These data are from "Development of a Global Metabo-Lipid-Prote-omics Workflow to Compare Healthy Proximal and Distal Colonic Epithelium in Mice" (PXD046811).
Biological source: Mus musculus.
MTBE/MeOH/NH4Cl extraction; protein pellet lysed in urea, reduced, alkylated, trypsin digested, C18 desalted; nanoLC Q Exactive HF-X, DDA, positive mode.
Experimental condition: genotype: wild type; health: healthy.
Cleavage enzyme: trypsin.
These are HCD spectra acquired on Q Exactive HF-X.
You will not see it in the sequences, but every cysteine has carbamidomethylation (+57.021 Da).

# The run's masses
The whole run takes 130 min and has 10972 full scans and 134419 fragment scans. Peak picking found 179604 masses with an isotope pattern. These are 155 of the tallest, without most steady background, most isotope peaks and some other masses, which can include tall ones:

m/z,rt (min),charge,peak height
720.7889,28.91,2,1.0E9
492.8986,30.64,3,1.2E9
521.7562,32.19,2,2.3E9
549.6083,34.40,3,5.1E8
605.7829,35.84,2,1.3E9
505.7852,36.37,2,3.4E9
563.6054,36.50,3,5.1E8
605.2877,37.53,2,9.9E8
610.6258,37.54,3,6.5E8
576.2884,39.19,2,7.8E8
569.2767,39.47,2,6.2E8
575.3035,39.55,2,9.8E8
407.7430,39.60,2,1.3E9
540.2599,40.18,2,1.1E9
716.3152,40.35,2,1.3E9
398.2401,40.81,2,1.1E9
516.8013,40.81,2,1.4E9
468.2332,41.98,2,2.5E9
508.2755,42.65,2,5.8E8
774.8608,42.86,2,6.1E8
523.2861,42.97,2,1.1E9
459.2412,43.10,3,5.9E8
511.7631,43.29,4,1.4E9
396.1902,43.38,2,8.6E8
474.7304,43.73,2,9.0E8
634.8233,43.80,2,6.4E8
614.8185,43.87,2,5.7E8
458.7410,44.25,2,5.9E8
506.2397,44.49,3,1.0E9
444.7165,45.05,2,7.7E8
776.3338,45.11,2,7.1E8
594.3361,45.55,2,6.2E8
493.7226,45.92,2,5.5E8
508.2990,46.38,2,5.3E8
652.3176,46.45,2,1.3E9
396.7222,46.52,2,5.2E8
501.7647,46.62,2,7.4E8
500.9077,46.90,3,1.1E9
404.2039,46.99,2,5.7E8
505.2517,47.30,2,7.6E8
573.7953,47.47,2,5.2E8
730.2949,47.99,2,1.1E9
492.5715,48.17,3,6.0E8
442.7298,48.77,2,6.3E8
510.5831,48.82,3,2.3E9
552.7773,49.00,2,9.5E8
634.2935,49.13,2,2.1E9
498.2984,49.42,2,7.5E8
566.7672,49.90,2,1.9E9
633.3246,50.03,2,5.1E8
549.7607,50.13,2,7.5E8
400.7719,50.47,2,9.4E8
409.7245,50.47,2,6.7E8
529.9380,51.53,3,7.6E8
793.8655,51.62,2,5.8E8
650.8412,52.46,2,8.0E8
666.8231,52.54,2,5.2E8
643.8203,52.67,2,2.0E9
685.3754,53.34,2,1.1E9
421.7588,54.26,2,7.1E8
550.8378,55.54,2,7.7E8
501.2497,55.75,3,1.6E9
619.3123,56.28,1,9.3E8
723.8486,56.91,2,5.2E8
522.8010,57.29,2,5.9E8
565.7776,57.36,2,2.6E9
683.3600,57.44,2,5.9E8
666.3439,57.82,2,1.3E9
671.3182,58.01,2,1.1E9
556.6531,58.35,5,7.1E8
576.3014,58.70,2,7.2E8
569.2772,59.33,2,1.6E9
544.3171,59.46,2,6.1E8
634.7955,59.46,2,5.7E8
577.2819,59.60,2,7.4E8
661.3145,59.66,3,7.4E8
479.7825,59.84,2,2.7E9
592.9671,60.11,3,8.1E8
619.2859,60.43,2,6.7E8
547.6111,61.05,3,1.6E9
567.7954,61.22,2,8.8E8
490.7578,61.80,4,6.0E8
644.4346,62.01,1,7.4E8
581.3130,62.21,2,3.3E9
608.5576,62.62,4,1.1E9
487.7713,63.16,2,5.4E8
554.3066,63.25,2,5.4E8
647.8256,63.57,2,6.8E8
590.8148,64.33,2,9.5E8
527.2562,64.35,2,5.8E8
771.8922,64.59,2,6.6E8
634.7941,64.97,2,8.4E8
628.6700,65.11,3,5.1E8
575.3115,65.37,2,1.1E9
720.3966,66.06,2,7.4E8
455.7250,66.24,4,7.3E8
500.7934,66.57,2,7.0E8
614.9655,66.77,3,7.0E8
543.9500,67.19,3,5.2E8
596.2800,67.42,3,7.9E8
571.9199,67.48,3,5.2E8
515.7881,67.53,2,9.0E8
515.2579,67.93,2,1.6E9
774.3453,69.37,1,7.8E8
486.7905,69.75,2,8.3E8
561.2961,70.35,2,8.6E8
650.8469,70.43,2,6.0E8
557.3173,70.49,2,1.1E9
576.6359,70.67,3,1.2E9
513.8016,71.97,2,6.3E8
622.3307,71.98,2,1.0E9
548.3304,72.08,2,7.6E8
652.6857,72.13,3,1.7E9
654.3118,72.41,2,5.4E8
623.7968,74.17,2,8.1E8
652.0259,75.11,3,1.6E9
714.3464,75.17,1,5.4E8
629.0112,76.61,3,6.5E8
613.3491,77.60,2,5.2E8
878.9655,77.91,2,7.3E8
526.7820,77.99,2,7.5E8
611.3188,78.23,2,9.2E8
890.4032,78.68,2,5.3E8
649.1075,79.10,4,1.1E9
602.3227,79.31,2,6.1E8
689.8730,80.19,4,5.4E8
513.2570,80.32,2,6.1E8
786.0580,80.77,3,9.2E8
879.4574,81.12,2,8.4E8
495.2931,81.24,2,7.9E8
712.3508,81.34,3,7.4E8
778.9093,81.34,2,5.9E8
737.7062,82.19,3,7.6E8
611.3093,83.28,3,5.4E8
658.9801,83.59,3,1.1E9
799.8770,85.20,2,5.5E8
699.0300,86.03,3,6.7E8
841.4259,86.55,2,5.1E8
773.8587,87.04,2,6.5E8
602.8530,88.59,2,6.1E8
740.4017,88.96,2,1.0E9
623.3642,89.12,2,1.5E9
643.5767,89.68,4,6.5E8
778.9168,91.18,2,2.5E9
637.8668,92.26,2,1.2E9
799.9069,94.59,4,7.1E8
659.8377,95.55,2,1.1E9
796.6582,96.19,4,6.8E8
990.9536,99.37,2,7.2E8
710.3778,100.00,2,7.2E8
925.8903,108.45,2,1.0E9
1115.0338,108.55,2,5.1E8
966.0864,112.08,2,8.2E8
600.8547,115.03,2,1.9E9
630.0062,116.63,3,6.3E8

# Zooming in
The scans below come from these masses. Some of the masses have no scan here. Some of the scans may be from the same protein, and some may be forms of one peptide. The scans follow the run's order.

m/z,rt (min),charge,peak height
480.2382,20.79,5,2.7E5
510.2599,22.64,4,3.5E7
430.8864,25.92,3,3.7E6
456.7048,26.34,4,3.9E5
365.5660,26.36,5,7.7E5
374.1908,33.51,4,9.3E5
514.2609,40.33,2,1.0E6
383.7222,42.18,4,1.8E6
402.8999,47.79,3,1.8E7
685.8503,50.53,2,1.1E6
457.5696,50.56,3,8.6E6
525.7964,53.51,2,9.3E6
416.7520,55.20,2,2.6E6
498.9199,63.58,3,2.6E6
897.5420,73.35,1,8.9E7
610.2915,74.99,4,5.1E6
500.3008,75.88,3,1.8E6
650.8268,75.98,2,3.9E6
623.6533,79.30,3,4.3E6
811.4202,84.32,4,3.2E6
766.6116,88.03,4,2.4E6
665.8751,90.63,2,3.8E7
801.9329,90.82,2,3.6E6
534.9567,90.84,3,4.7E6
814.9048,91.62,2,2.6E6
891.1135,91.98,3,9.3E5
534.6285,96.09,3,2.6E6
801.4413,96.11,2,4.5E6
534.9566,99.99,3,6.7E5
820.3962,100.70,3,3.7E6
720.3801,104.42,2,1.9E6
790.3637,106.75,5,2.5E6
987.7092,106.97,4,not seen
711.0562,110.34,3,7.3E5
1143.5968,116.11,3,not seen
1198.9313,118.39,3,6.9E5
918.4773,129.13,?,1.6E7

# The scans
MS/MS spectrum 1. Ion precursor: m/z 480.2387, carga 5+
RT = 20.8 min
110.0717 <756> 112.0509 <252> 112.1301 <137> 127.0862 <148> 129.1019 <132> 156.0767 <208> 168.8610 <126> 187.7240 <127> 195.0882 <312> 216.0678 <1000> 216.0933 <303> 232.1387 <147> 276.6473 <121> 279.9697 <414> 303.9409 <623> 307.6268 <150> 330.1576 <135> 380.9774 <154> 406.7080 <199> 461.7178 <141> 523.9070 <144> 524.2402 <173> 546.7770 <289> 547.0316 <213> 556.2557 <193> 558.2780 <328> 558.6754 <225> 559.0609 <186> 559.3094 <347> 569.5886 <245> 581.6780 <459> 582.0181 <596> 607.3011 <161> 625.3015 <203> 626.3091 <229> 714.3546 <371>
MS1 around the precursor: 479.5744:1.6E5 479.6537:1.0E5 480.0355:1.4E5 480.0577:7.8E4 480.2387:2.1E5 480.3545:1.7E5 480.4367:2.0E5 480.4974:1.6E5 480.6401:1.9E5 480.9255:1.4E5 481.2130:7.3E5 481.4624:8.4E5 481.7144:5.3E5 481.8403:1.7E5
Matches: unidentified

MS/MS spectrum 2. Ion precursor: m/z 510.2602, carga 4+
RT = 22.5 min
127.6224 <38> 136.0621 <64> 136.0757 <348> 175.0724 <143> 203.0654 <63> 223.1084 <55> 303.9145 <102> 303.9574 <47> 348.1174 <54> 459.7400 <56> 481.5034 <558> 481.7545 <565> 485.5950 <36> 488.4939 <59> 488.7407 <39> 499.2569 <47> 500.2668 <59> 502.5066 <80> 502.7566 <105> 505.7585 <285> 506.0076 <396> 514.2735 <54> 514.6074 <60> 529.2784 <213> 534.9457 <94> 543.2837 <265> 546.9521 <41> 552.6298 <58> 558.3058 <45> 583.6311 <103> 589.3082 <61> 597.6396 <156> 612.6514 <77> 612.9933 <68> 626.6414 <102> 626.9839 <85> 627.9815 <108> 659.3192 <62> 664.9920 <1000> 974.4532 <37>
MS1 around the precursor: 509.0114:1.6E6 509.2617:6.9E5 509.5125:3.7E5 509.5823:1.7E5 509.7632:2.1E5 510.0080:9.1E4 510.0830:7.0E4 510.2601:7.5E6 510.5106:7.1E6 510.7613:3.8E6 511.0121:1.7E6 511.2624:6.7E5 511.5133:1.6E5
Matches: unidentified

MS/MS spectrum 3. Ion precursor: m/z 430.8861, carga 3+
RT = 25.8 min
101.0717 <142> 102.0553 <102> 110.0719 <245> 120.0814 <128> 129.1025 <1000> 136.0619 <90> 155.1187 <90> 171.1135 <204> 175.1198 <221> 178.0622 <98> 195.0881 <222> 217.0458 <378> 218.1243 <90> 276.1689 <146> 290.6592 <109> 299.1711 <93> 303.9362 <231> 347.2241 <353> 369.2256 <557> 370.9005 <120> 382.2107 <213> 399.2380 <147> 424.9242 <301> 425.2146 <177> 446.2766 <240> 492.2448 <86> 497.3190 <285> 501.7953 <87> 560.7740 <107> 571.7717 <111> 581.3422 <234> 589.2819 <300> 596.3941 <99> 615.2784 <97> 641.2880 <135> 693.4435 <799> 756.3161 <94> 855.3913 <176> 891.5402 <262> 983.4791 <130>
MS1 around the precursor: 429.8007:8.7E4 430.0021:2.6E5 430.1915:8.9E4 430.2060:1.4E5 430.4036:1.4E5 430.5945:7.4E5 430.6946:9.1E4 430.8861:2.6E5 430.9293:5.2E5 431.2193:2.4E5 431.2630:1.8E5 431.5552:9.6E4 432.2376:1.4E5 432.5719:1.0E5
Matches:
1) IGHKVDSESYR (very high, 99%)
Annotation: 175.1198 is y1, 425.2146 is y3, 641.2880 is y5, 756.3161 is y6, 855.3913 is y7, 983.4791 is y8, 492.2448 is y8++, 560.7740 is y9++, 589.2819 is y10++, 171.1135 is b2, 102.0553 is imm. E, 110.0719 is imm. H
Apparently also in the isolation window: KAAQPTPVKPPR [z=3] - 369.2256 is y3, 399.2380 is b4, 497.3190 is y4, 693.4435 is y6, 891.5402 is y8

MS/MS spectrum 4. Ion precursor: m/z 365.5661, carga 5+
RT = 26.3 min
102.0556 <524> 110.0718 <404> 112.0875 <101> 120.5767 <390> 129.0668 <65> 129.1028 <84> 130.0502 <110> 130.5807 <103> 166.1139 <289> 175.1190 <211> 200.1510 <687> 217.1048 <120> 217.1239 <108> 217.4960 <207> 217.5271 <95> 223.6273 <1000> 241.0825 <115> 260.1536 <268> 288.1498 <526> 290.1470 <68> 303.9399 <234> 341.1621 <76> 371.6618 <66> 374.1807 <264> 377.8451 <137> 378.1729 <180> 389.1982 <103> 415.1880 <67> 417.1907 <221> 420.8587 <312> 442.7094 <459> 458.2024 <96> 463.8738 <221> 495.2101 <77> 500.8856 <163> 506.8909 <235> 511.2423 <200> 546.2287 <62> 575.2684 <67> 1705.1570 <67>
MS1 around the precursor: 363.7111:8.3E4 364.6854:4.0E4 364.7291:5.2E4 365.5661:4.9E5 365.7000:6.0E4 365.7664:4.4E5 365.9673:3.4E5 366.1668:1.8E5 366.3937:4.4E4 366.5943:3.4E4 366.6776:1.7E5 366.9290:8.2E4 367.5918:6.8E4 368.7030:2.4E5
Matches:
1) RMEEEQHHWDDRR (very high, 99%)
Annotation: 175.1190 is y1, 166.1139 is y2++, 223.6273 is y3++, 374.1807 is y5++, 442.7094 is y6++, 511.2423 is y7++, 341.1621 is y7+++, 575.2684 is y8++, 288.1498 is b2, 417.1907 is b3, 546.2287 is b4, 260.1536 is a2, 389.1982 is a3, 102.0556 is imm. E, 110.0718 is imm. H, 112.0875 is imm. R-NH3

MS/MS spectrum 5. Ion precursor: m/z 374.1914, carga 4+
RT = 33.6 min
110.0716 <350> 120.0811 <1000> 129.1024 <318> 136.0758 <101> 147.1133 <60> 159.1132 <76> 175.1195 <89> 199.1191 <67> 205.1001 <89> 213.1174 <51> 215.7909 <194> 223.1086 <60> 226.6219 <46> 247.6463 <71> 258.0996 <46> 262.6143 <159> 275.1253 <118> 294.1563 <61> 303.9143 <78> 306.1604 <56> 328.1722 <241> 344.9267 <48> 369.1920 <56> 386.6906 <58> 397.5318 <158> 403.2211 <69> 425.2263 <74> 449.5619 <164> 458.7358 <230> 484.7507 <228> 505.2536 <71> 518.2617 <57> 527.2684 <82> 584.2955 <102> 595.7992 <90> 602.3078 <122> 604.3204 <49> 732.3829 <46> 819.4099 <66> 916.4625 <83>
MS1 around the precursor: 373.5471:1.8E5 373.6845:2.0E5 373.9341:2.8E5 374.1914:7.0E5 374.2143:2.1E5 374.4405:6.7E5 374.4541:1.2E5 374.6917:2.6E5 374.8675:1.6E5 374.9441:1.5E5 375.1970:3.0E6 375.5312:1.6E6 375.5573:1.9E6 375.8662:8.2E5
Matches:
1) FGVHHPSQDRWK (very high, 99%)
Annotation: 147.1133 is y1, 604.3204 is y4, 732.3829 is y5, 819.4099 is y6, 916.4625 is y7, 458.7358 is y7++, 306.1604 is y7+++, 527.2684 is y8++, 595.7992 is y9++, 397.5318 is y9+++, 449.5619 is y11+++, 205.1001 is b2, 129.1024 is y1-H2O, 294.1563 is y4-NH3++, 518.2617 is y8-H2O++, 275.1253 is internal-HH, 110.0716 is imm. H, 120.0811 is imm. F

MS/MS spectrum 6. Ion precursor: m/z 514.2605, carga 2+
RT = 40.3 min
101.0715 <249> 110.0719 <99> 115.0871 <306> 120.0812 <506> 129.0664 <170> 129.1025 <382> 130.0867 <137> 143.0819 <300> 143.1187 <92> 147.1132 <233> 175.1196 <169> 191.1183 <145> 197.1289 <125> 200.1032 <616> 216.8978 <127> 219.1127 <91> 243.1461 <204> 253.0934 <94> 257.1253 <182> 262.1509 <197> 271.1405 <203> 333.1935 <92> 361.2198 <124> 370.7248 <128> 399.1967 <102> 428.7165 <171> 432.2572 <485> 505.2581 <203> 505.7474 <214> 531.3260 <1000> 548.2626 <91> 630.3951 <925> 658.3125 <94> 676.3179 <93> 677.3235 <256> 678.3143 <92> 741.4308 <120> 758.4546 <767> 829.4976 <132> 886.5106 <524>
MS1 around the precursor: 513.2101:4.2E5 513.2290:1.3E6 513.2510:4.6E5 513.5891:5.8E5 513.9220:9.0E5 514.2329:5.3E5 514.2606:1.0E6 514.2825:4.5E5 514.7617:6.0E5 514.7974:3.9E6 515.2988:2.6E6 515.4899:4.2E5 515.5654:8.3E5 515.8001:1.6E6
Matches:
1) QLQGHMWK (high, 90%)
Annotation: 147.1132 is y1, 333.1935 is y2, 658.3125 is y5, 129.1025 is y1-H2O, 130.0867 is y1-NH3, 677.3235 is b6-H2O, 678.3143 is b6-NH3, 101.0715 is a1, 505.2581 is precursor-H2O++, 505.7474 is precursor-NH3++, 110.0719 is imm. H
Apparently also in the isolation window: AAGAQVVAVSR [z=2] - 143.0819 is b2, 175.1196 is y1, 200.1032 is b3, 262.1509 is y2, 271.1405 is b4, 361.2198 is y3, 399.1967 is b5, 432.2572 is y4, 531.3260 is y5, 630.3951 is y6, 758.4546 is y7, 886.5106 is y9

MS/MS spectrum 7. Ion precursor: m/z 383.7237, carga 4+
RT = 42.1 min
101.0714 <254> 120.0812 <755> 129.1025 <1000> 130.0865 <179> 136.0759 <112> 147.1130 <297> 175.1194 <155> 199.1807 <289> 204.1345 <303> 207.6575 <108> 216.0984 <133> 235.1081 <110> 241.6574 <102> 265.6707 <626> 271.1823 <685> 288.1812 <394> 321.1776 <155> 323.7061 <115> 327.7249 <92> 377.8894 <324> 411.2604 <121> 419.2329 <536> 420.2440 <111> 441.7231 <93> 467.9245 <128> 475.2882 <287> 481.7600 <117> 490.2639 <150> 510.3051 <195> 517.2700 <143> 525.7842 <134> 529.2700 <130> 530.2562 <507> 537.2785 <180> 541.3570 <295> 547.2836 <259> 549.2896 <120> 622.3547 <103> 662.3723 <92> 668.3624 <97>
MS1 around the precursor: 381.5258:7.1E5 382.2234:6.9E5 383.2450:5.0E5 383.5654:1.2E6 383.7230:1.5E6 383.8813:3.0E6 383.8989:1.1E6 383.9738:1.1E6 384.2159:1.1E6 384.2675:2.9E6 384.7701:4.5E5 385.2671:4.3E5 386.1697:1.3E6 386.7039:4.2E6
Matches:
1) LKSLQGDKLEVSSK (high, 90%)
Annotation: 147.1130 is y1, 321.1776 is y3, 420.2440 is y4, 549.2896 is y5, 662.3723 is y6, 481.7600 is y9++, 129.1025 is y1-H2O, 130.0865 is y1-NH3, 537.2785 is y10-NH3++, 101.0714 is imm. Q

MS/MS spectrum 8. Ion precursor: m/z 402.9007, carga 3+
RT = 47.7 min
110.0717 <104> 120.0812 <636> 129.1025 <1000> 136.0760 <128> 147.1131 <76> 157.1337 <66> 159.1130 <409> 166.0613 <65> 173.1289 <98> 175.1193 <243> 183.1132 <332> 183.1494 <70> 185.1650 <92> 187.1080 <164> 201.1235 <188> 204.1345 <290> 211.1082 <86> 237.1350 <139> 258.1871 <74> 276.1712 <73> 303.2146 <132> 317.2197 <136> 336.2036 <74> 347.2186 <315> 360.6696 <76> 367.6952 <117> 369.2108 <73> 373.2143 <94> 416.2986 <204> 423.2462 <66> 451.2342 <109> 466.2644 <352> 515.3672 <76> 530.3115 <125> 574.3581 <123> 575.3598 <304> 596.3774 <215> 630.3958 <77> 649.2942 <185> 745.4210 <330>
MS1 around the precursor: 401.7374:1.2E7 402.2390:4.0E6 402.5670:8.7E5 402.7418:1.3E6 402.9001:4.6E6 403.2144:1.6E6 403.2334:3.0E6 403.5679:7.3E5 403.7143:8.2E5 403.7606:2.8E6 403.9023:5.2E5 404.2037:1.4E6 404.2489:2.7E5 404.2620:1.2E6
Matches:
1) FKSVDDVIKR (very high, 99%)
Annotation: 175.1193 is y1, 303.2146 is y2, 416.2986 is y3, 515.3672 is y4, 258.1871 is y4++, 630.3958 is y5, 745.4210 is y6, 373.2143 is y6++, 466.2644 is y8++, 530.3115 is y9++, 276.1712 is b2, 120.0812 is imm. F

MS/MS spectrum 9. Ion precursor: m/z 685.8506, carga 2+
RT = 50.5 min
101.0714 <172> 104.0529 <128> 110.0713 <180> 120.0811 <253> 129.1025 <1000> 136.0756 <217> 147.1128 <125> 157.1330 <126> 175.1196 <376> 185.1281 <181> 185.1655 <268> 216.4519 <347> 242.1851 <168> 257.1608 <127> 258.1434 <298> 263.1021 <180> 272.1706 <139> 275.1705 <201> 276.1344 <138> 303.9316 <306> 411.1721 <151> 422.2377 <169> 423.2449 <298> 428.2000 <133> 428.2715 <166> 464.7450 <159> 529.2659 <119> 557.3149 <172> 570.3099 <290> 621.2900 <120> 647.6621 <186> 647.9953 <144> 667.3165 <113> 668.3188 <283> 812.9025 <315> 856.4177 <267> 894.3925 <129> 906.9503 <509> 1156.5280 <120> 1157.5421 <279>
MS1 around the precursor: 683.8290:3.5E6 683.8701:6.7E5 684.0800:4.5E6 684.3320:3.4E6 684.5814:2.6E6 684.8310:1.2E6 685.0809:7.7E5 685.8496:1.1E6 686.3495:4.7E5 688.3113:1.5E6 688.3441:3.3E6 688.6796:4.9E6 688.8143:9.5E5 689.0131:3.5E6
Matches:
1) ALEEELEERPR (very high, 99%)
Annotation: 175.1196 is y1, 272.1706 is y2, 428.2715 is y3, 557.3149 is y4, 464.7450 is y7++, 529.2659 is y8++, 185.1281 is b2, 157.1330 is a2

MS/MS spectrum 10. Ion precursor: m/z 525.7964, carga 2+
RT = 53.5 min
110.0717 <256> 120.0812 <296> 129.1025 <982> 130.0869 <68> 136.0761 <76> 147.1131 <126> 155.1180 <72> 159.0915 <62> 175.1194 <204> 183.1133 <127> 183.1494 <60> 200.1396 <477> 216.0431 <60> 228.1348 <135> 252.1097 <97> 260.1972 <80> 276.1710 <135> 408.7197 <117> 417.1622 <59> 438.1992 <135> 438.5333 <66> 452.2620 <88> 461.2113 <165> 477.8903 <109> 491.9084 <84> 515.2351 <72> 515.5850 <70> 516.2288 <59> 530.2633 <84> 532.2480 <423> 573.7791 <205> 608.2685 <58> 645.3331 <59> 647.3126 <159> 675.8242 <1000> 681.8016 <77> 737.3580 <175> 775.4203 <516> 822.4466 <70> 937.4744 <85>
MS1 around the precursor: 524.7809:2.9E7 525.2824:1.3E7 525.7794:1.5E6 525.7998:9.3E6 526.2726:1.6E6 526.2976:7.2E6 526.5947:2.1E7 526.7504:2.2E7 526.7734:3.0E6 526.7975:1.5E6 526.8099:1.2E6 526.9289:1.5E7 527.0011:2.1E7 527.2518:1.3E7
Compared with scan 8, the neutral mass is about 156.10 Da lighter. The peaks in common include scan 8's b2. Moved by the same mass, divided by the ion's charge: that scan's y2 to 147.1131 (y1 here), y3 to 260.1972 (y2 here), y9++ to 452.2620 (y8++ here).
Matches:
1) FKSVDDVIK (very high, 99%)
Annotation: 147.1131 is y1, 260.1972 is y2, 775.4203 is y7, 452.2620 is y8++, 276.1710 is b2, 129.1025 is y1-H2O, 130.0869 is y1-NH3, 120.0812 is imm. F

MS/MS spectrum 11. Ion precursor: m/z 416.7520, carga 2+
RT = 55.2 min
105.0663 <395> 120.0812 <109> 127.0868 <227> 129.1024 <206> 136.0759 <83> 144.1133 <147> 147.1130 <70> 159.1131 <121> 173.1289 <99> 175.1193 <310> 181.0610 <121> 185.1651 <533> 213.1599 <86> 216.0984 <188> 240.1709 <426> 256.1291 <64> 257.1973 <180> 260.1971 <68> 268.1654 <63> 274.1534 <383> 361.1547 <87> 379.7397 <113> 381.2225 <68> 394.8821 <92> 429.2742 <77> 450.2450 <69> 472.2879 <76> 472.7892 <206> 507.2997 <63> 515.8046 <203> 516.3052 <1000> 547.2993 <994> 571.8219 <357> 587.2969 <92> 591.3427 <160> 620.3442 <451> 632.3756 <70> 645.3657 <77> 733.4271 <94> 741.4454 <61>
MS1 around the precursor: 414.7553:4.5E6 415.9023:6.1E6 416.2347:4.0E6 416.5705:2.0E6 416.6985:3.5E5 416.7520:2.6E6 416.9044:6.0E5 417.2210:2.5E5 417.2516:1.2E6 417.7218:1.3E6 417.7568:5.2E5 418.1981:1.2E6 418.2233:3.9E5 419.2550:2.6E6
Matches:
1) VIGTAMIK (very high, 99%)
Annotation: 147.1130 is y1, 260.1971 is y2, 620.3442 is y6, 733.4271 is y7, 213.1599 is b2, 129.1024 is y1-H2O, 185.1651 is a2

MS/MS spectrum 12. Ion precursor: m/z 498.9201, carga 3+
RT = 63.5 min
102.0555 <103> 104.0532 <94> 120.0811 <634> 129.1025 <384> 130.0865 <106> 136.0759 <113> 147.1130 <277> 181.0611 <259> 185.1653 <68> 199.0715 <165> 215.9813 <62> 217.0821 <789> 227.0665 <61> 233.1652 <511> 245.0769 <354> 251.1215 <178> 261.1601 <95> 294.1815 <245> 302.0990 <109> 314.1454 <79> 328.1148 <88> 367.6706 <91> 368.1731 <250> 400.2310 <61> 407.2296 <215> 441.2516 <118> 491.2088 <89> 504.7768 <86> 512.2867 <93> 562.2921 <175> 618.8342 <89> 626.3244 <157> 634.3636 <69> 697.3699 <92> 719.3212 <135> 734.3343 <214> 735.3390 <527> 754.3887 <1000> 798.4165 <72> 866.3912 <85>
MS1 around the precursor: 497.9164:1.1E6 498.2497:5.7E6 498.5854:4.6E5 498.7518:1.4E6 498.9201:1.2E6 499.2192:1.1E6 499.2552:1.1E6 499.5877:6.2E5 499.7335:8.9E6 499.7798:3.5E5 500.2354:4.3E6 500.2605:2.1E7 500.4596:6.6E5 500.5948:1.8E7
Matches:
1) EELDSYRLDNIK (high, 90%)
Annotation: 147.1130 is y1, 504.7768 is y8++, 562.2921 is y9++, 618.8342 is y10++, 129.1025 is y1-H2O, 130.0865 is y1-NH3, 102.0555 is a1, 136.0759 is imm. Y
Apparently also in the isolation window: DEGANAFFK [z=2] - 245.0769 is b2, 294.1815 is y2, 302.0990 is b3, 441.2516 is y3, 512.2867 is y4, 697.3699 is y6, 754.3887 is y7

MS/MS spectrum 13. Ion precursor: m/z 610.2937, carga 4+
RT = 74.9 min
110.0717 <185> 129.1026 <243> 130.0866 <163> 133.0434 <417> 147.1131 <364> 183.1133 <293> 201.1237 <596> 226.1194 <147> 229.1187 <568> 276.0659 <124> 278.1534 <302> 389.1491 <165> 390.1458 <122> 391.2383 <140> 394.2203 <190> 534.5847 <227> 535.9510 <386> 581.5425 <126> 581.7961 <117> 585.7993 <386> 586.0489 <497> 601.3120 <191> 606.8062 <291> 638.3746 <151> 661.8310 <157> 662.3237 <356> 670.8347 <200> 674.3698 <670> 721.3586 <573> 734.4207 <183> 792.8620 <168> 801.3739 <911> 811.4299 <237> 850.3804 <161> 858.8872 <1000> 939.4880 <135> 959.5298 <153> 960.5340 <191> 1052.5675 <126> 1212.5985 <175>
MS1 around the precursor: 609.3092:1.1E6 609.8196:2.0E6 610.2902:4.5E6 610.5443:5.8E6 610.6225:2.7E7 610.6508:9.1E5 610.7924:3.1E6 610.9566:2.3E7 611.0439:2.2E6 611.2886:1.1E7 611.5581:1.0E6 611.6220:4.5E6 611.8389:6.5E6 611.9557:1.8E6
Matches: no confident match

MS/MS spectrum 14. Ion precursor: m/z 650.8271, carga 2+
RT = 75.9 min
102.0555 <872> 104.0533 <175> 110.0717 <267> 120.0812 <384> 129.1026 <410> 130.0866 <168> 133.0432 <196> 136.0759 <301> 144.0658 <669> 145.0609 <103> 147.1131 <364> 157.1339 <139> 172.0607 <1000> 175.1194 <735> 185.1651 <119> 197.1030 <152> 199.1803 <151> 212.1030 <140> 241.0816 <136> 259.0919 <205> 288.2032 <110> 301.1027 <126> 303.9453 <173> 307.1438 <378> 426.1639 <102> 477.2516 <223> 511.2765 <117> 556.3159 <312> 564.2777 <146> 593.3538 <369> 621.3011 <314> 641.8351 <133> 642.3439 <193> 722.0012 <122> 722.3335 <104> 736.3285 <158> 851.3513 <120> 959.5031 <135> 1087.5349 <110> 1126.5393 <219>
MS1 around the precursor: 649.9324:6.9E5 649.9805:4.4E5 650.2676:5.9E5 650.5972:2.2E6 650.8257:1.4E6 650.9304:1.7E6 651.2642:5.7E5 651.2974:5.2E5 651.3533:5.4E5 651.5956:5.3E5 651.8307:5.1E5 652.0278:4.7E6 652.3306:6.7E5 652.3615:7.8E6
Matches:
1) GRFGTLFTMDR (low, 60%)
Annotation: 175.1194 is y1, 1087.5349 is y9, 1126.5393 is b10, 197.1030 is b2-NH3, 104.0533 is imm. M, 120.0812 is imm. F

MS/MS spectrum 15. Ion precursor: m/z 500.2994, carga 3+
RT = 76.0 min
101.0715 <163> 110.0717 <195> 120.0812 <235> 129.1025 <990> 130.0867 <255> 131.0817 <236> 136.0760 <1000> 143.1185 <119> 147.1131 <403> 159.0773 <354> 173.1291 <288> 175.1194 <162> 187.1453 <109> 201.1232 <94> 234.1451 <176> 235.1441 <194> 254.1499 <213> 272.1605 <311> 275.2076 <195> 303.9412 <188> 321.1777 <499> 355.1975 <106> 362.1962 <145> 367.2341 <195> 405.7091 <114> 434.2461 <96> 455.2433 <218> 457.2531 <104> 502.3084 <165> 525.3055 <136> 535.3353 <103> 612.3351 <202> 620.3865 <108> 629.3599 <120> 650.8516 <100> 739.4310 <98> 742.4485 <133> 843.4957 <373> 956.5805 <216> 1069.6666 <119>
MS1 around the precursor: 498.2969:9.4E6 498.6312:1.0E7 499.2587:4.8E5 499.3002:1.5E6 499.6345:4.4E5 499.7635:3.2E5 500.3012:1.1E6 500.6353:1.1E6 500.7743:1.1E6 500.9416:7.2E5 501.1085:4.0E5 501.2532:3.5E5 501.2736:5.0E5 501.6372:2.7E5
Matches:
1) TGTGLLLTLQPEKK (very high, 99%)
Annotation: 147.1131 is y1, 275.2076 is y2, 629.3599 is y5, 742.4485 is y6, 843.4957 is y7, 956.5805 is y8, 1069.6666 is y9, 535.3353 is y9++, 620.3865 is y11++, 159.0773 is b2, 129.1025 is y1-H2O, 130.0867 is y1-NH3, 612.3351 is y5-NH3, 525.3055 is b6-H2O, 739.4310 is b8-H2O, 131.0817 is a2, 254.1499 is internal-TGL-H2O, 272.1605 is internal-TGL, 355.1975 is internal-PEK, 101.0715 is imm. Q

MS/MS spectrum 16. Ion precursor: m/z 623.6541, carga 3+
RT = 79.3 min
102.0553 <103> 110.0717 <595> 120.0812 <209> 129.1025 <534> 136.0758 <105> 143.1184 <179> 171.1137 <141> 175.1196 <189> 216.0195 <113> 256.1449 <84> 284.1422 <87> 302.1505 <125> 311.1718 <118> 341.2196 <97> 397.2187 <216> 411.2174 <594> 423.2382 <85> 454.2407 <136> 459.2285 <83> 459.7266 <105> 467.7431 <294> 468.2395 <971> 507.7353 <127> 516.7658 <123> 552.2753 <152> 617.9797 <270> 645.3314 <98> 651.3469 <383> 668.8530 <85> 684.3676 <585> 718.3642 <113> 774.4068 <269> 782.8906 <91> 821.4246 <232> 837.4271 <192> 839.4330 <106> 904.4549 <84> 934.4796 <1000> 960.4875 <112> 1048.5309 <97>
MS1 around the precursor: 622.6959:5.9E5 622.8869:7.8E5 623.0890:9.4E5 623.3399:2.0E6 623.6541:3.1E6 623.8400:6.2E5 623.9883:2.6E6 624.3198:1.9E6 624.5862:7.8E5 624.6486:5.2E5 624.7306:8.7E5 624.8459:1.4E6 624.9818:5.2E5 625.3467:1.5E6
Matches:
1) RLEGIDHNPWVEFTR (very high, 99%)
Annotation: 175.1196 is y1, 423.2382 is y3, 552.2753 is y4, 651.3469 is y5, 837.4271 is y6, 934.4796 is y7, 467.7431 is y7++, 1048.5309 is y8, 684.3676 is b6, 821.4246 is b7, 411.2174 is b7++, 468.2395 is b8++, 516.7658 is b9++, 459.7266 is b8-NH3++, 617.9797 is precursor-NH3+++, 143.1184 is internal-GI-CO, 171.1137 is internal-GI, 256.1449 is internal-PW-CO, 284.1422 is internal-PW, 102.0553 is imm. E, 110.0717 is imm. H, 120.0812 is imm. F

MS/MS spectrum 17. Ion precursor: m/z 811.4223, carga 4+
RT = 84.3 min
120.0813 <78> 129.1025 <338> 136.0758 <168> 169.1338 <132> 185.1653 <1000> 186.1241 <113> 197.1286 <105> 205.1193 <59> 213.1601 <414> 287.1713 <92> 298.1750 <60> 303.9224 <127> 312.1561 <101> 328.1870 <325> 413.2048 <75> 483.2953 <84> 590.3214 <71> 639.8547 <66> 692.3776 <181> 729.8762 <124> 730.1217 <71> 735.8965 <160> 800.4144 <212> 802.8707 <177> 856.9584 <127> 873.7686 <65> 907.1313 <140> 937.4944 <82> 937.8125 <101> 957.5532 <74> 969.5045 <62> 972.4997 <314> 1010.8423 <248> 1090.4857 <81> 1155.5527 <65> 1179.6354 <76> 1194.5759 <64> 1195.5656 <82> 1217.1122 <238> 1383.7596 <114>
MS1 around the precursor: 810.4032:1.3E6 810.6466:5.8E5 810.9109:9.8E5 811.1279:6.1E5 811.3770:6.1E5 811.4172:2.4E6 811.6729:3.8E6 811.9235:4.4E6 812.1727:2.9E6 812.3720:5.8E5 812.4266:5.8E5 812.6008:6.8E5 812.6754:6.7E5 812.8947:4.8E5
Matches:
1) VIDPVTGKPCAGTAYLESPLSEPREELKVS (high, 90%)
Annotation: 205.1193 is y2, 1383.7596 is y12, 692.3776 is y12++, 735.8965 is y13++, 800.4144 is y14++, 856.9584 is y15++, 1217.1122 is y22++, 907.1313 is y25+++, 972.4997 is y27+++, 1010.8423 is y28+++, 213.1601 is b2, 328.1870 is b3, 185.1653 is a2, 169.1338 is internal-PV-CO, 186.1241 is internal-GK, 197.1286 is internal-PV, 287.1713 is internal-TGK, 298.1750 is internal-PVT, 312.1561 is internal-DPV, 413.2048 is internal-DPVT, 483.2953 is internal-PVTGK, 136.0758 is imm. Y

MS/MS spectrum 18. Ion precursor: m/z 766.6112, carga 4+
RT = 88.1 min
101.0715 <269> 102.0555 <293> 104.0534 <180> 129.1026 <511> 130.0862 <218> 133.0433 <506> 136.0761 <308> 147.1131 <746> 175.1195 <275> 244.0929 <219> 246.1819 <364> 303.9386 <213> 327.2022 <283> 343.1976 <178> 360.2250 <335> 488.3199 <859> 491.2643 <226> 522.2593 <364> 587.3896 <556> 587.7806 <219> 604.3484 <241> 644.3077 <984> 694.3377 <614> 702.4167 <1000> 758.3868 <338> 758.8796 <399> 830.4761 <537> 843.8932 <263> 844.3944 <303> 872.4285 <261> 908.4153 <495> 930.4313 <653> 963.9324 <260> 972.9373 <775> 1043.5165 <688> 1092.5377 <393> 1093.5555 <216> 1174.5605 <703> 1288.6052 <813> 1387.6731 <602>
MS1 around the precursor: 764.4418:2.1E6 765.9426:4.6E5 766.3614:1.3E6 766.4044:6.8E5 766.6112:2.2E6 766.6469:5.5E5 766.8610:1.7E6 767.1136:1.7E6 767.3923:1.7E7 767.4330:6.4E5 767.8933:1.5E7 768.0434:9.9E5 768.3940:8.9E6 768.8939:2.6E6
Matches:
1) ENVKEYLQTHWEEEECQQDVSLLR picked at isotope +1 (high, 90%)
Annotation: 175.1195 is y1, 488.3199 is y4, 587.3896 is y5, 702.4167 is y6, 830.4761 is y7, 244.0929 is b2, 843.8932 is b13++, 908.4153 is b14++, 972.9373 is b15++, 343.1976 is y6-NH3++, 963.9324 is b15-H2O++, 102.0555 is a1, 101.0715 is imm. Q, 133.0433 is imm. C(cam), 136.0761 is imm. Y, 844.3944 is b13++ 13C

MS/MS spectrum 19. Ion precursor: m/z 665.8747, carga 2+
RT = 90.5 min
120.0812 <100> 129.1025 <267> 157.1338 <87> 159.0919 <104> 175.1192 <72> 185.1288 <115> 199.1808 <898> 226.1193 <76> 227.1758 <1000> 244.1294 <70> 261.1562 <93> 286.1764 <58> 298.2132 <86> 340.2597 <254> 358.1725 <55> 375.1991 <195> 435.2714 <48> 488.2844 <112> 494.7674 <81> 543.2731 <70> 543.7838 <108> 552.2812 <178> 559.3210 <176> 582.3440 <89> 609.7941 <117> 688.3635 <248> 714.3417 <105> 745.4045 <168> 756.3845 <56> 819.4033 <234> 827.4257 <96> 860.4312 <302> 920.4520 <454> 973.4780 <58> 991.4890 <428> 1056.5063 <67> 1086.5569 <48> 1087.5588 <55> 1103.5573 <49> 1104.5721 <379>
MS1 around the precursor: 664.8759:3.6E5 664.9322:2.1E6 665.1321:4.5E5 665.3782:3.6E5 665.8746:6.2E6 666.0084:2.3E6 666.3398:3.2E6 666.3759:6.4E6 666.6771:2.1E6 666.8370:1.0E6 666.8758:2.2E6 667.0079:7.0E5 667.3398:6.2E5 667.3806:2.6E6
Matches:
1) LLLATMEALNGGK (very high, 99%)
Annotation: 261.1562 is y3, 375.1991 is y4, 488.2844 is y5, 559.3210 is y6, 688.3635 is y7, 819.4033 is y8, 920.4520 is y9, 991.4890 is y10, 1104.5721 is y11, 227.1758 is b2, 340.2597 is b3, 129.1025 is y1-H2O, 244.1294 is y3-NH3, 358.1725 is y4-NH3, 973.4780 is y10-H2O, 1086.5569 is y11-H2O, 543.7838 is y11-H2O++, 199.1808 is a2, 157.1338 is internal-LA-CO, 185.1288 is internal-LA, 286.1764 is internal-LAT, 298.2132 is internal-LLA, 1087.5588 is y11-H2O 13C

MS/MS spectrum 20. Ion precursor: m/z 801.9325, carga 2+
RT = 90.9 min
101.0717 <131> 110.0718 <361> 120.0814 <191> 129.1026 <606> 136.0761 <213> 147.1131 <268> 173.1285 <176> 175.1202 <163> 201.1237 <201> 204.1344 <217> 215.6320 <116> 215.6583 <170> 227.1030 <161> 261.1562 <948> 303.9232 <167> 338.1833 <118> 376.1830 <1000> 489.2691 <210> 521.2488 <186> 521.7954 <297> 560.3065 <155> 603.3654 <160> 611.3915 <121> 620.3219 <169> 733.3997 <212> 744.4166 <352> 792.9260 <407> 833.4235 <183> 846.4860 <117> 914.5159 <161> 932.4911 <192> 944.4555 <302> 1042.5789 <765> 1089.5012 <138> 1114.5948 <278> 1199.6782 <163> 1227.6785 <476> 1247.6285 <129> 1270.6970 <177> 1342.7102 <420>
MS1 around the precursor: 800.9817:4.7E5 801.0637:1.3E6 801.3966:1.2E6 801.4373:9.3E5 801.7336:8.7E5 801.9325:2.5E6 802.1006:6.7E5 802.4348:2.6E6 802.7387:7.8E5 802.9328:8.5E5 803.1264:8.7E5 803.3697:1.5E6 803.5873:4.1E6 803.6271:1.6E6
Matches:
1) DRLLLATMEALN[+0.9840]GGK (high, 95%)
Annotation: 147.1131 is y1, 204.1344 is y2, 261.1562 is y3, 376.1830 is y4, 489.2691 is y5, 560.3065 is y6, 744.4166 is y14++, 611.3915 is b5, 914.5159 is b8, 1114.5948 is b10, 1227.6785 is b11, 1342.7102 is b12, 129.1026 is y1-H2O, 1199.6782 is a11, 792.9260 is precursor-H2O++

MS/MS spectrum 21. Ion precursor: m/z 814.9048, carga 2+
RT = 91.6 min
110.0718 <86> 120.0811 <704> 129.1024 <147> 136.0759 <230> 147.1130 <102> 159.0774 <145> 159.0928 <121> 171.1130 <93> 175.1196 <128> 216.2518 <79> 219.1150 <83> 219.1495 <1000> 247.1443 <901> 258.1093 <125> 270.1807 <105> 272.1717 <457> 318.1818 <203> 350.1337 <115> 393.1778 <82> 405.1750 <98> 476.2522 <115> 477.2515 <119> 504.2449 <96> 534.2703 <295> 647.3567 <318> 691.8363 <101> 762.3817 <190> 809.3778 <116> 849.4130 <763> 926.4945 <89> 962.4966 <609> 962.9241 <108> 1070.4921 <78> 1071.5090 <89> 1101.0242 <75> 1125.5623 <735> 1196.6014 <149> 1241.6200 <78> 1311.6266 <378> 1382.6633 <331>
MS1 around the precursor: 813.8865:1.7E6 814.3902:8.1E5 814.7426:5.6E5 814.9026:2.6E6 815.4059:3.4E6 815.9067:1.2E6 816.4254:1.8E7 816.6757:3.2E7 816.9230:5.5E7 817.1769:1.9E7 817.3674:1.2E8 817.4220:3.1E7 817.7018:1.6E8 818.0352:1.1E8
Matches:
1) VFAN[+0.9840]AYLSDLGGCIK (very high, 99%)
Annotation: 147.1130 is y1, 477.2515 is y4, 534.2703 is y5, 647.3567 is y6, 762.3817 is y7, 849.4130 is y8, 962.4966 is y9, 1125.5623 is y10, 1196.6014 is y11, 1311.6266 is y12, 1382.6633 is y13, 691.8363 is y13++, 247.1443 is b2, 318.1818 is b3, 504.2449 is b5, 129.1024 is y1-H2O, 219.1495 is a2, 476.2522 is a5, 171.1130 is internal-LG, 219.1150 is internal-FA, 258.1093 is internal-AN[+0.9840]A, 350.1337 is internal-N[+0.9840]AY, 405.1750 is internal-FAN[+0.9840]A, 120.0811 is imm. F, 136.0759 is imm. Y

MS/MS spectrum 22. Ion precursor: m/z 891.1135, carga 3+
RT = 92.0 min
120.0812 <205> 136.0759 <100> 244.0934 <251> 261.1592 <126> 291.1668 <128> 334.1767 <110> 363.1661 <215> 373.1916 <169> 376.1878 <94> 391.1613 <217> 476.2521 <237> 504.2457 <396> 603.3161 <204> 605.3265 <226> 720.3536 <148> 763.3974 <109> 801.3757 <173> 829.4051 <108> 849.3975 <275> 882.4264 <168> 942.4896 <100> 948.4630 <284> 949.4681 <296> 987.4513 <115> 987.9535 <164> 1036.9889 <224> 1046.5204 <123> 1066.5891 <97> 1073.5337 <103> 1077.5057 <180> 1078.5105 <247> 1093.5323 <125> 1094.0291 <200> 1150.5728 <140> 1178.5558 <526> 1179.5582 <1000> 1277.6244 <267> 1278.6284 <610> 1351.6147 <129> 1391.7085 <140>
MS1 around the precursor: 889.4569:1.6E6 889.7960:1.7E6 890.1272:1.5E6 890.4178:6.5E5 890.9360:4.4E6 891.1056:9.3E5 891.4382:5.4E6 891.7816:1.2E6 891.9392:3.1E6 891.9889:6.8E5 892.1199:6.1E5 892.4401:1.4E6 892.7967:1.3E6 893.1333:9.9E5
Matches:
1) LMQLIVENFPSYRDEAEFEGKR (low, 60%)
Annotation: 987.4513 is y16++, 1036.9889 is y17++, 1093.5323 is y18++, 373.1916 is b3, 120.0812 is imm. F, 136.0759 is imm. Y, 987.9535 is y16++ 13C, 1094.0291 is y18++ 13C

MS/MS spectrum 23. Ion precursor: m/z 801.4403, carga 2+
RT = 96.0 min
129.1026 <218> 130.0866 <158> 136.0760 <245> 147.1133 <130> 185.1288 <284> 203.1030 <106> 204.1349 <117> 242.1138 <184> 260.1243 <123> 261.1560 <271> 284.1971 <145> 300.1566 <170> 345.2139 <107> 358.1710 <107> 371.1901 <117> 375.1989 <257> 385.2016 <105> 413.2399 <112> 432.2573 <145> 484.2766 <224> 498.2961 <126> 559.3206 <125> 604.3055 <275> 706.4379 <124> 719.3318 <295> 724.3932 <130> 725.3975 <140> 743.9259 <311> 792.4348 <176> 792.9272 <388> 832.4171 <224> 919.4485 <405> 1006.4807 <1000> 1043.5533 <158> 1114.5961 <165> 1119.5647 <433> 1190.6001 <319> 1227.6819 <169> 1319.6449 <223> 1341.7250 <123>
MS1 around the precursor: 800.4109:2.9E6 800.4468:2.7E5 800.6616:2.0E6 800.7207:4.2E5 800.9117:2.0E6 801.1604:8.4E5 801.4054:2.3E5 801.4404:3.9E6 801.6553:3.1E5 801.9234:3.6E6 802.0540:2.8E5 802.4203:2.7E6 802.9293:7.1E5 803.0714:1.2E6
Against scan 20, this peptide measures about 0.98 Da lighter. Recurring here: scan 20's b10, b11, y1, y2 and y3. Moved by the same mass, divided by the ion's charge: scan 20's b12 to 1341.7250, y4 to 375.1989, y6 to 559.3206, y14++ to 743.9259.
Matches:
1) DRLLLATMEALNGGK (very high, 99%)
Annotation: 147.1133 is y1, 204.1349 is y2, 261.1560 is y3, 375.1989 is y4, 559.3206 is y6, 743.9259 is y14++, 1043.5533 is b9, 1114.5961 is b10, 1227.6819 is b11, 1341.7250 is b12, 129.1026 is y1-H2O, 130.0866 is y1-NH3, 358.1710 is y4-NH3, 792.4348 is precursor-H2O++, 792.9272 is precursor-NH3++
Apparently also in the isolation window: LAVEALSSLDGDLSGR [z=2] - 185.1288 is b2, 284.1971 is b3, 413.2399 is b4, 432.2573 is y4, 484.2766 is b5, 604.3055 is y6, 719.3318 is y7, 832.4171 is y8, 919.4485 is y9, 1006.4807 is y10, 1119.5647 is y11, 1190.6001 is y12, 1319.6449 is y13

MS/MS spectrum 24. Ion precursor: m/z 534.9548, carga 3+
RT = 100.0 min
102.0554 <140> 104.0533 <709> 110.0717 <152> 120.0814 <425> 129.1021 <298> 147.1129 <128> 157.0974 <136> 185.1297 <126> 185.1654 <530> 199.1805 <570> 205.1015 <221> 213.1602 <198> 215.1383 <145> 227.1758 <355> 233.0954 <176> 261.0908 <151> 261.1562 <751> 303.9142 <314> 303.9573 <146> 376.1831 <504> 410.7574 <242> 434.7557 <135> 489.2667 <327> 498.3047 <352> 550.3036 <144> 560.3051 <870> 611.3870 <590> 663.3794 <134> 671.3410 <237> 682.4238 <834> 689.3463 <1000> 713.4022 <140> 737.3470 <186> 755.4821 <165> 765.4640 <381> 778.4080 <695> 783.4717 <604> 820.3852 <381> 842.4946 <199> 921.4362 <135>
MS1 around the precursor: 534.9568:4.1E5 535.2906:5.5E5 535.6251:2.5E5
The same neutral mass as scan 20, at another charge, but 9 min later. Recurring here: scan 20's b5, y1, y3, y4, y5 and y6.
Matches:
1) DRLLLATMEALN[+0.9840]GGK (very high, 99%)
Annotation: 147.1129 is y1, 261.1562 is y3, 376.1831 is y4, 489.2667 is y5, 560.3051 is y6, 689.3463 is y7, 820.3852 is y8, 921.4362 is y9, 498.3047 is b4, 611.3870 is b5, 682.4238 is b6, 783.4717 is b7, 129.1021 is y1-H2O, 671.3410 is y7-H2O, 765.4640 is b7-H2O, 755.4821 is a7, 185.1297 is internal-LA, 199.1805 is internal-LL-CO, 205.1015 is internal-TM-CO, 227.1758 is internal-LL, 233.0954 is internal-TM, 261.0908 is internal-ME, 102.0554 is imm. E, 104.0533 is imm. M

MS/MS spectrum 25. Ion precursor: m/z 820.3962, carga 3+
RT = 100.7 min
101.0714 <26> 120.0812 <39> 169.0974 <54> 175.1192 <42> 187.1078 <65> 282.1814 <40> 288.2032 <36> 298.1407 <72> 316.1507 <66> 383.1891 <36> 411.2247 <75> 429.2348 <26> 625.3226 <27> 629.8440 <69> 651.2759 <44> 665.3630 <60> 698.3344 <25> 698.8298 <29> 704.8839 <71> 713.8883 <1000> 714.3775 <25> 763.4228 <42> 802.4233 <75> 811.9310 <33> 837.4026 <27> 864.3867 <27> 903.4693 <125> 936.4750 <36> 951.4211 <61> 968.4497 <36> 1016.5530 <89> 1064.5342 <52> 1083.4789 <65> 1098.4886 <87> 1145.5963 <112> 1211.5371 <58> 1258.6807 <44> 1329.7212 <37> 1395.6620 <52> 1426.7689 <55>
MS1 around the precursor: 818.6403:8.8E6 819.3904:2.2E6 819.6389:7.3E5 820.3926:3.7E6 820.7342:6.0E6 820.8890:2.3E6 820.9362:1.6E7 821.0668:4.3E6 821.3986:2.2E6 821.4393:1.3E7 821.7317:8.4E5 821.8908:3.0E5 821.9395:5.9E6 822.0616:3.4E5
Matches:
1) WGNKGFFVQPTVFSNVTDEMR (high, 90%)
Annotation: 175.1192 is y1, 651.2759 is y5, 864.3867 is y7, 951.4211 is y8, 1098.4886 is y9, 1395.6620 is y12, 698.3344 is y12++, 837.4026 is b7, 936.4750 is b8, 1064.5342 is b9, 101.0714 is imm. Q, 120.0812 is imm. F, 698.8298 is y12++ 13C
Apparently also in the isolation window: DVPALEITHTFLER [z=2] - 625.3226 is b6, 665.3630 is y5, 802.4233 is y6, 903.4693 is y7, 1016.5530 is y8, 1145.5963 is y9, 1258.6807 is y10, 1329.7212 is y11, 1426.7689 is y12

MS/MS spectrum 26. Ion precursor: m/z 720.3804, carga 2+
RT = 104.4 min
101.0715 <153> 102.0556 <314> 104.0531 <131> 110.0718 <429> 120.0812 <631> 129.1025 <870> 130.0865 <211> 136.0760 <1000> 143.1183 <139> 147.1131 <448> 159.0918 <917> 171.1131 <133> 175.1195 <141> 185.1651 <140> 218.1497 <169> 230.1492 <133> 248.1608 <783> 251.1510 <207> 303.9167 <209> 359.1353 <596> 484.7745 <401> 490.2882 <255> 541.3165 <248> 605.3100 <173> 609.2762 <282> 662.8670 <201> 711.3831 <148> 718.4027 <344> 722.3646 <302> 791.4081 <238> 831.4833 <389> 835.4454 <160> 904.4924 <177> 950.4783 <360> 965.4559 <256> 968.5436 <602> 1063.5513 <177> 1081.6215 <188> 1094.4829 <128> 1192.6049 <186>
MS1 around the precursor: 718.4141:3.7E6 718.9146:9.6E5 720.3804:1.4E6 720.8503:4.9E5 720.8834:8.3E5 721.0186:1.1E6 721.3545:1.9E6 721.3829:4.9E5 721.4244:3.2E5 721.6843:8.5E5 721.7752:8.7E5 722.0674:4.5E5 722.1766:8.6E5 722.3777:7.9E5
Matches:
1) DGWLHLLDIETK (very high, 99%)
Annotation: 147.1131 is y1, 248.1608 is y2, 490.2882 is y4, 605.3100 is y5, 718.4027 is y6, 831.4833 is y7, 968.5436 is y8, 484.7745 is y8++, 1081.6215 is y9, 541.3165 is y9++, 662.8670 is y11++, 359.1353 is b3, 609.2762 is b5, 722.3646 is b6, 835.4454 is b7, 950.4783 is b8, 1063.5513 is b9, 1192.6049 is b10, 129.1025 is y1-H2O, 130.0865 is y1-NH3, 230.1492 is y2-H2O, 711.3831 is precursor-H2O++, 251.1510 is internal-LH, 102.0556 is imm. E, 110.0718 is imm. H, 159.0918 is imm. W

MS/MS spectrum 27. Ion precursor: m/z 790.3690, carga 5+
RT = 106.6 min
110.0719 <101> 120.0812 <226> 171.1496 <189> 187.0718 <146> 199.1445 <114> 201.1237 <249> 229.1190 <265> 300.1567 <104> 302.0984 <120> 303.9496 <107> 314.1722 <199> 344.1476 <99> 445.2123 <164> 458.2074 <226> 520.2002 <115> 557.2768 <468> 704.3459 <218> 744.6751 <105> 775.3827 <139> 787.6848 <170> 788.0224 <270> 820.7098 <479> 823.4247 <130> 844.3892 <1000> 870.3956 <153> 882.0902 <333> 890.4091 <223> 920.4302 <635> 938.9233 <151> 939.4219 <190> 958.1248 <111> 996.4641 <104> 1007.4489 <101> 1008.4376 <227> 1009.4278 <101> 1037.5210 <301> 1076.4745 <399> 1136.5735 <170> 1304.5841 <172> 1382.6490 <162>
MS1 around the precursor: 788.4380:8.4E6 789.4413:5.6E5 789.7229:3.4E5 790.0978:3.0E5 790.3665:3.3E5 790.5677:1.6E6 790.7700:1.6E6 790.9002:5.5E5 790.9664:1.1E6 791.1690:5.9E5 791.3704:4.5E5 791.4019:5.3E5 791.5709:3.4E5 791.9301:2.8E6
Matches:
1) SPCIVFADADLDIAVEFAHHGVFYHQGQCCVAASR (high, 90%)
2) PSCIVFADADLDIAVEFAHHGVFYHQGQCCVAASR (very low, 5%)
Annotation for the leading candidate: 1008.4376 is y9, 870.3956 is y15++, 938.9233 is y16++, 1007.4489 is y17++, 744.6751 is y19+++, 787.6848 is y20+++, 820.7098 is y21+++, 844.3892 is y22+++, 882.0902 is y23+++, 920.4302 is y24+++, 958.1248 is y25+++, 996.4641 is y26+++, 458.2074 is b4, 557.2768 is b5, 704.3459 is b6, 775.3827 is b7, 890.4091 is b8, 1076.4745 is b10, 1304.5841 is b12, 187.0718 is internal-AD, 201.1237 is internal-DL-CO, 229.1190 is internal-DL, 300.1567 is internal-ADL, 302.0984 is internal-DAD, 344.1476 is internal-DLD, 110.0719 is imm. H, 120.0812 is imm. F, 788.0224 is y20+++ 13C, 939.4219 is y16++ 13C
Apparently also in the isolation window: VVDMVDVTEDFLAK [z=2] - 199.1445 is b2, 314.1722 is b3, 445.2123 is b4, 823.4247 is y7, 1037.5210 is y9, 1382.6490 is y12

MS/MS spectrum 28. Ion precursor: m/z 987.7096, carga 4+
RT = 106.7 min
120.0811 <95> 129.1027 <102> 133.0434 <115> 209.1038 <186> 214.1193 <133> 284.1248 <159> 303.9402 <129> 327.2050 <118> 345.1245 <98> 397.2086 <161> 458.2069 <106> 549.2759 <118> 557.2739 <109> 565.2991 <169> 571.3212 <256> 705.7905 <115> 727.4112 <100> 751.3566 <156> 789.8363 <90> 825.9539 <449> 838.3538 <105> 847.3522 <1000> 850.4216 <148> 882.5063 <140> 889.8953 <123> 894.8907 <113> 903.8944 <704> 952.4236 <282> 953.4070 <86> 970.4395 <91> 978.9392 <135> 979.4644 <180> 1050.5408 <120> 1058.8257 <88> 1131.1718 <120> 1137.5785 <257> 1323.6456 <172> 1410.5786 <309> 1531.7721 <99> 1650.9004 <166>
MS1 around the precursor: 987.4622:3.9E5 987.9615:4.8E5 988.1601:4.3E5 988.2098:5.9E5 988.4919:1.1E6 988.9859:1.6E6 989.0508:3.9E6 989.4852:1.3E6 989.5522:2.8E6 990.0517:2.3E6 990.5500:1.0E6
Matches:
1) SPCIVFADADLDIAVEFAHHGVFYHQGQCCVAASR (low, 60%)
Annotation: 1131.1718 is y30+++, 345.1245 is b3, 458.2069 is b4, 557.2739 is b5, 120.0811 is imm. F, 133.0434 is imm. C(cam)

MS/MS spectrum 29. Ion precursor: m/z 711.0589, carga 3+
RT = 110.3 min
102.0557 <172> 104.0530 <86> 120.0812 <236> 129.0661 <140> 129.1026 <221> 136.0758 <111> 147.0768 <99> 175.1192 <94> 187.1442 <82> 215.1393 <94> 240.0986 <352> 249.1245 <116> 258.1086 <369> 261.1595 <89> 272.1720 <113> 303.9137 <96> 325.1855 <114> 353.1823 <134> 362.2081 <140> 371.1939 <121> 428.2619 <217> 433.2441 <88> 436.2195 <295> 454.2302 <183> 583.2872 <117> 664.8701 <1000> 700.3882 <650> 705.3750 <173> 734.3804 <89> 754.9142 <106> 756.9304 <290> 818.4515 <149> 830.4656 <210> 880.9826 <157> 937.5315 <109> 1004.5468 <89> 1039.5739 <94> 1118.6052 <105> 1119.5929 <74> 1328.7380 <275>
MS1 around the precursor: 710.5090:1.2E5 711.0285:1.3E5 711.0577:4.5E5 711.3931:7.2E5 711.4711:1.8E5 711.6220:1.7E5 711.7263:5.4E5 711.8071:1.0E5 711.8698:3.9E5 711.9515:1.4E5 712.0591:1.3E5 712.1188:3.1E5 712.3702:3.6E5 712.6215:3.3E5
Matches:
1) EQLTFLAPLNSVFKDGVPR (very high, 99%)
Annotation: 175.1192 is y1, 272.1720 is y2, 428.2619 is y4, 818.4515 is y7, 1004.5468 is y9, 1118.6052 is y10, 1328.7380 is y12, 664.8701 is y12++, 700.3882 is y13++, 756.9304 is y14++, 830.4656 is y15++, 880.9826 is y16++, 937.5315 is y17++, 258.1086 is b2, 371.1939 is b3, 240.0986 is b2-H2O, 353.1823 is b3-H2O, 454.2302 is b4-H2O, 102.0557 is a1, 705.3750 is precursor-NH3+++, 187.1442 is internal-LT-CO, 215.1393 is internal-LT, 249.1245 is internal-TF, 261.1595 is internal-FL, 325.1855 is internal-PLN, 362.2081 is internal-LTF, 433.2441 is internal-TFLA, 120.0812 is imm. F

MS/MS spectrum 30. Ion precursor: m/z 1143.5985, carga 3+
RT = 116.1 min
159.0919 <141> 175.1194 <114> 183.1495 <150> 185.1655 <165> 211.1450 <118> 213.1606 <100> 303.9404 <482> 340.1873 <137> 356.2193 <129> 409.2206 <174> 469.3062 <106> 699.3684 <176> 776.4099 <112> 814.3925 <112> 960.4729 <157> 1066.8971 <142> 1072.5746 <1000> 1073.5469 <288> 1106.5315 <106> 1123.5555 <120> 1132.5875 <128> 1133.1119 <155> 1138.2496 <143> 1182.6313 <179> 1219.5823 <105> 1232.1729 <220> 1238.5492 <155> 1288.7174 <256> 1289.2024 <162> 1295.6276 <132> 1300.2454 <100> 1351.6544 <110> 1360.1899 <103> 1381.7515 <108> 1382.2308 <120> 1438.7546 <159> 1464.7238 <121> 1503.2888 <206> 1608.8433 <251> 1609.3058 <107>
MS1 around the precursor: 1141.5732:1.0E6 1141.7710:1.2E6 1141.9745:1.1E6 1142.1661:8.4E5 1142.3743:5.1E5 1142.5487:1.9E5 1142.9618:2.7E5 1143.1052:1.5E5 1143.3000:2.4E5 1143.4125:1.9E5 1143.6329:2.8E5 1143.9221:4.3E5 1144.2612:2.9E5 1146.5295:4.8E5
Matches:
1) LLELLEKGENSPVEINSVLLDYHLWDYAR (high, 90%)
Annotation: 175.1194 is y1, 409.2206 is y3, 960.4729 is y7, 1238.5492 is y9, 1351.6544 is y10, 1464.7238 is y11, 1295.6276 is y22++, 356.2193 is b3, 469.3062 is b4, 776.4099 is b14++, 159.0919 is imm. W

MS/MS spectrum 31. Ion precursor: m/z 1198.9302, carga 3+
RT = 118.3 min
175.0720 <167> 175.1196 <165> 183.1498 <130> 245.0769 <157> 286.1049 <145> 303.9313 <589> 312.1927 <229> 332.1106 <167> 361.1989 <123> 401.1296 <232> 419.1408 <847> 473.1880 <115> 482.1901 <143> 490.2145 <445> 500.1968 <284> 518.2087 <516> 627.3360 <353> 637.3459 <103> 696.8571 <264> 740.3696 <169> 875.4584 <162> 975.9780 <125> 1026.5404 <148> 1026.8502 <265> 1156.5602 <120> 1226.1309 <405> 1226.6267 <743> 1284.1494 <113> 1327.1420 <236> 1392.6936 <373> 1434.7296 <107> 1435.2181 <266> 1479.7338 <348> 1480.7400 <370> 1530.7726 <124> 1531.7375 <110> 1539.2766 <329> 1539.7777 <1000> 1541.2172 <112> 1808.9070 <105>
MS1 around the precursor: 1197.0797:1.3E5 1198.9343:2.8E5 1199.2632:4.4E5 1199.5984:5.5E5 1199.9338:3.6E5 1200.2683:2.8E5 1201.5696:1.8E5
Matches:
1) SSEDVPLTISDPDLGFLETVSPGYSIHTYLWR (high, 90%)
Annotation: 175.1196 is y1, 361.1989 is y2, 637.3459 is y4, 875.4584 is y6, 1392.6936 is y11, 696.8571 is y11++, 1479.7338 is y12, 740.3696 is y12++, 1808.9070 is y15, 1226.1309 is y21++, 1327.1420 is y23++, 1539.2766 is y27++, 175.0720 is b2, 419.1408 is b4, 518.2087 is b5, 1530.7726 is y27-NH3++, 286.1049 is b3-H2O, 401.1296 is b4-H2O, 500.1968 is b5-H2O, 490.2145 is a5, 245.0769 is internal-ED, 312.1927 is internal-PLT, 332.1106 is internal-SED, 627.3360 is internal-PLTISD, 1226.6267 is y21++ 13C, 1480.7400 is y12 13C, 1539.7777 is y27++ 13C

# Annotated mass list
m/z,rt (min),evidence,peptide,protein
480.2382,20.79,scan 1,unknown,-
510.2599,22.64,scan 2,unknown,-
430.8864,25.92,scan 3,IGHKVDSESYR,Enoph1
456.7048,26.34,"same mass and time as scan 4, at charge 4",RMEEEQHHWDDRR,Zfr
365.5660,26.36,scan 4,RMEEEQHHWDDRR,Zfr
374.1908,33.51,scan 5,FGVHHPSQDRWK,Eps8l3
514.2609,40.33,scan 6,QLQGHMWK,Enoph1
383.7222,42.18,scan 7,LKSLQGDKLEVSSK,Tgfbi
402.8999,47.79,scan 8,FKSVDDVIKR,Aldh1a1
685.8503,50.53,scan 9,ALEEELEERPR,Eps8l3
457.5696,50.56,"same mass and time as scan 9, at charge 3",ALEEELEERPR,Eps8l3
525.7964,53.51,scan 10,FKSVDDVIK,Aldh1a1
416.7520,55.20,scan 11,VIGTAMIK,Mrps17
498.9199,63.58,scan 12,EELDSYRLDNIK,Eps8l3
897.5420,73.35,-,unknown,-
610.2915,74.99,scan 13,unknown,-
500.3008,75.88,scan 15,TGTGLLLTLQPEKK,Gba1
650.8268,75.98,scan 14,GRFGTLFTMDR (uncertain),"Tgfbi, if the peptide is right"
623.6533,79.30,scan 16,RLEGIDHNPWVEFTR,Kyat1
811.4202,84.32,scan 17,VIDPVTGKPCAGTAYLESPLSEPREELKVS,Mrps17
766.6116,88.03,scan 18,ENVKEYLQTHWEEEECQQDVSLLR picked at isotope +1,Enoph1
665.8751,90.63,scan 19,LLLATMEALNGGK,Aldh1a1
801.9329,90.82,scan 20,DRLLLATMEALN[+0.9840]GGK,Aldh1a1
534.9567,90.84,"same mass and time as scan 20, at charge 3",DRLLLATMEALN[+0.9840]GGK,Aldh1a1
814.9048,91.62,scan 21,VFAN[+0.9840]AYLSDLGGCIK,Aldh1a1
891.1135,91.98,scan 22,LMQLIVENFPSYRDEAEFEGKR (uncertain),"QNG1, if the peptide is right"
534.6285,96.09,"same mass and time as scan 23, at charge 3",DRLLLATMEALNGGK,Aldh1a1
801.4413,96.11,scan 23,DRLLLATMEALNGGK,Aldh1a1
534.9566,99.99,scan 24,DRLLLATMEALN[+0.9840]GGK,Aldh1a1
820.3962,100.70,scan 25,WGNKGFFVQPTVFSNVTDEMR,Aldh1a1 (or a close relative)
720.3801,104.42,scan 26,DGWLHLLDIETK,Eps8l3
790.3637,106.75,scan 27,SPCIVFADADLDIAVEFAHHGVFYHQGQCCVAASR,Aldh1a1
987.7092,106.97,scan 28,SPCIVFADADLDIAVEFAHHGVFYHQGQCCVAASR (uncertain),"Aldh1a1, if the peptide is right"
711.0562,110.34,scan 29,EQLTFLAPLNSVFKDGVPR,Tgfbi
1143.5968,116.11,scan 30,LLELLEKGENSPVEINSVLLDYHLWDYAR,QNG1
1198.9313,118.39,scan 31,SSEDVPLTISDPDLGFLETVSPGYSIHTYLWR,Gba1
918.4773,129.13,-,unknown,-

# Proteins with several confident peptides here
- Scans 3, 6 and 18: 3 peptides of Enolase-phosphatase E1 (Enoph1, Q8BGB7). These scans cover residues 37-60, 109-116 and 181-191 of its 257 residues.
- Scans 5, 9, 12 and 26: 4 peptides of Epidermal growth factor receptor kinase substrate 8-like protein 3 (Eps8l3, Q91WL0). These scans cover residues 74-97 and 146-168 of its 600 residues.
- Scans 7 and 29: 2 peptides of Transforming growth factor-beta-induced protein ig-h3 (Tgfbi, P82198). These scans cover residues 408-426 and 589-602 of its 683 residues. Scan 14 may belong here too.
- Scans 8, 10, 19, 20, 21, 23, 24, 25 and 27: 7 peptides of Aldehyde dehydrogenase 1A1 (Aldh1a1, P24549). These scans cover residues 99-128, 274-308, 375-395 and 411-420 of its 501 residues. 1 of the peptides could also come from a close relative. Scan 28 may belong here too.
- Scans 11 and 17: 2 peptides of Small ribosomal subunit protein uS17m (Mrps17, Q9CQE3). These scans cover residues 17-24 and 91-120 of its 120 residues.
- Scans 15 and 31: 2 peptides of Lysosomal acid glucosylceramidase (Gba1, P17439). These scans cover residues 80-93 and 482-513 of its 515 residues.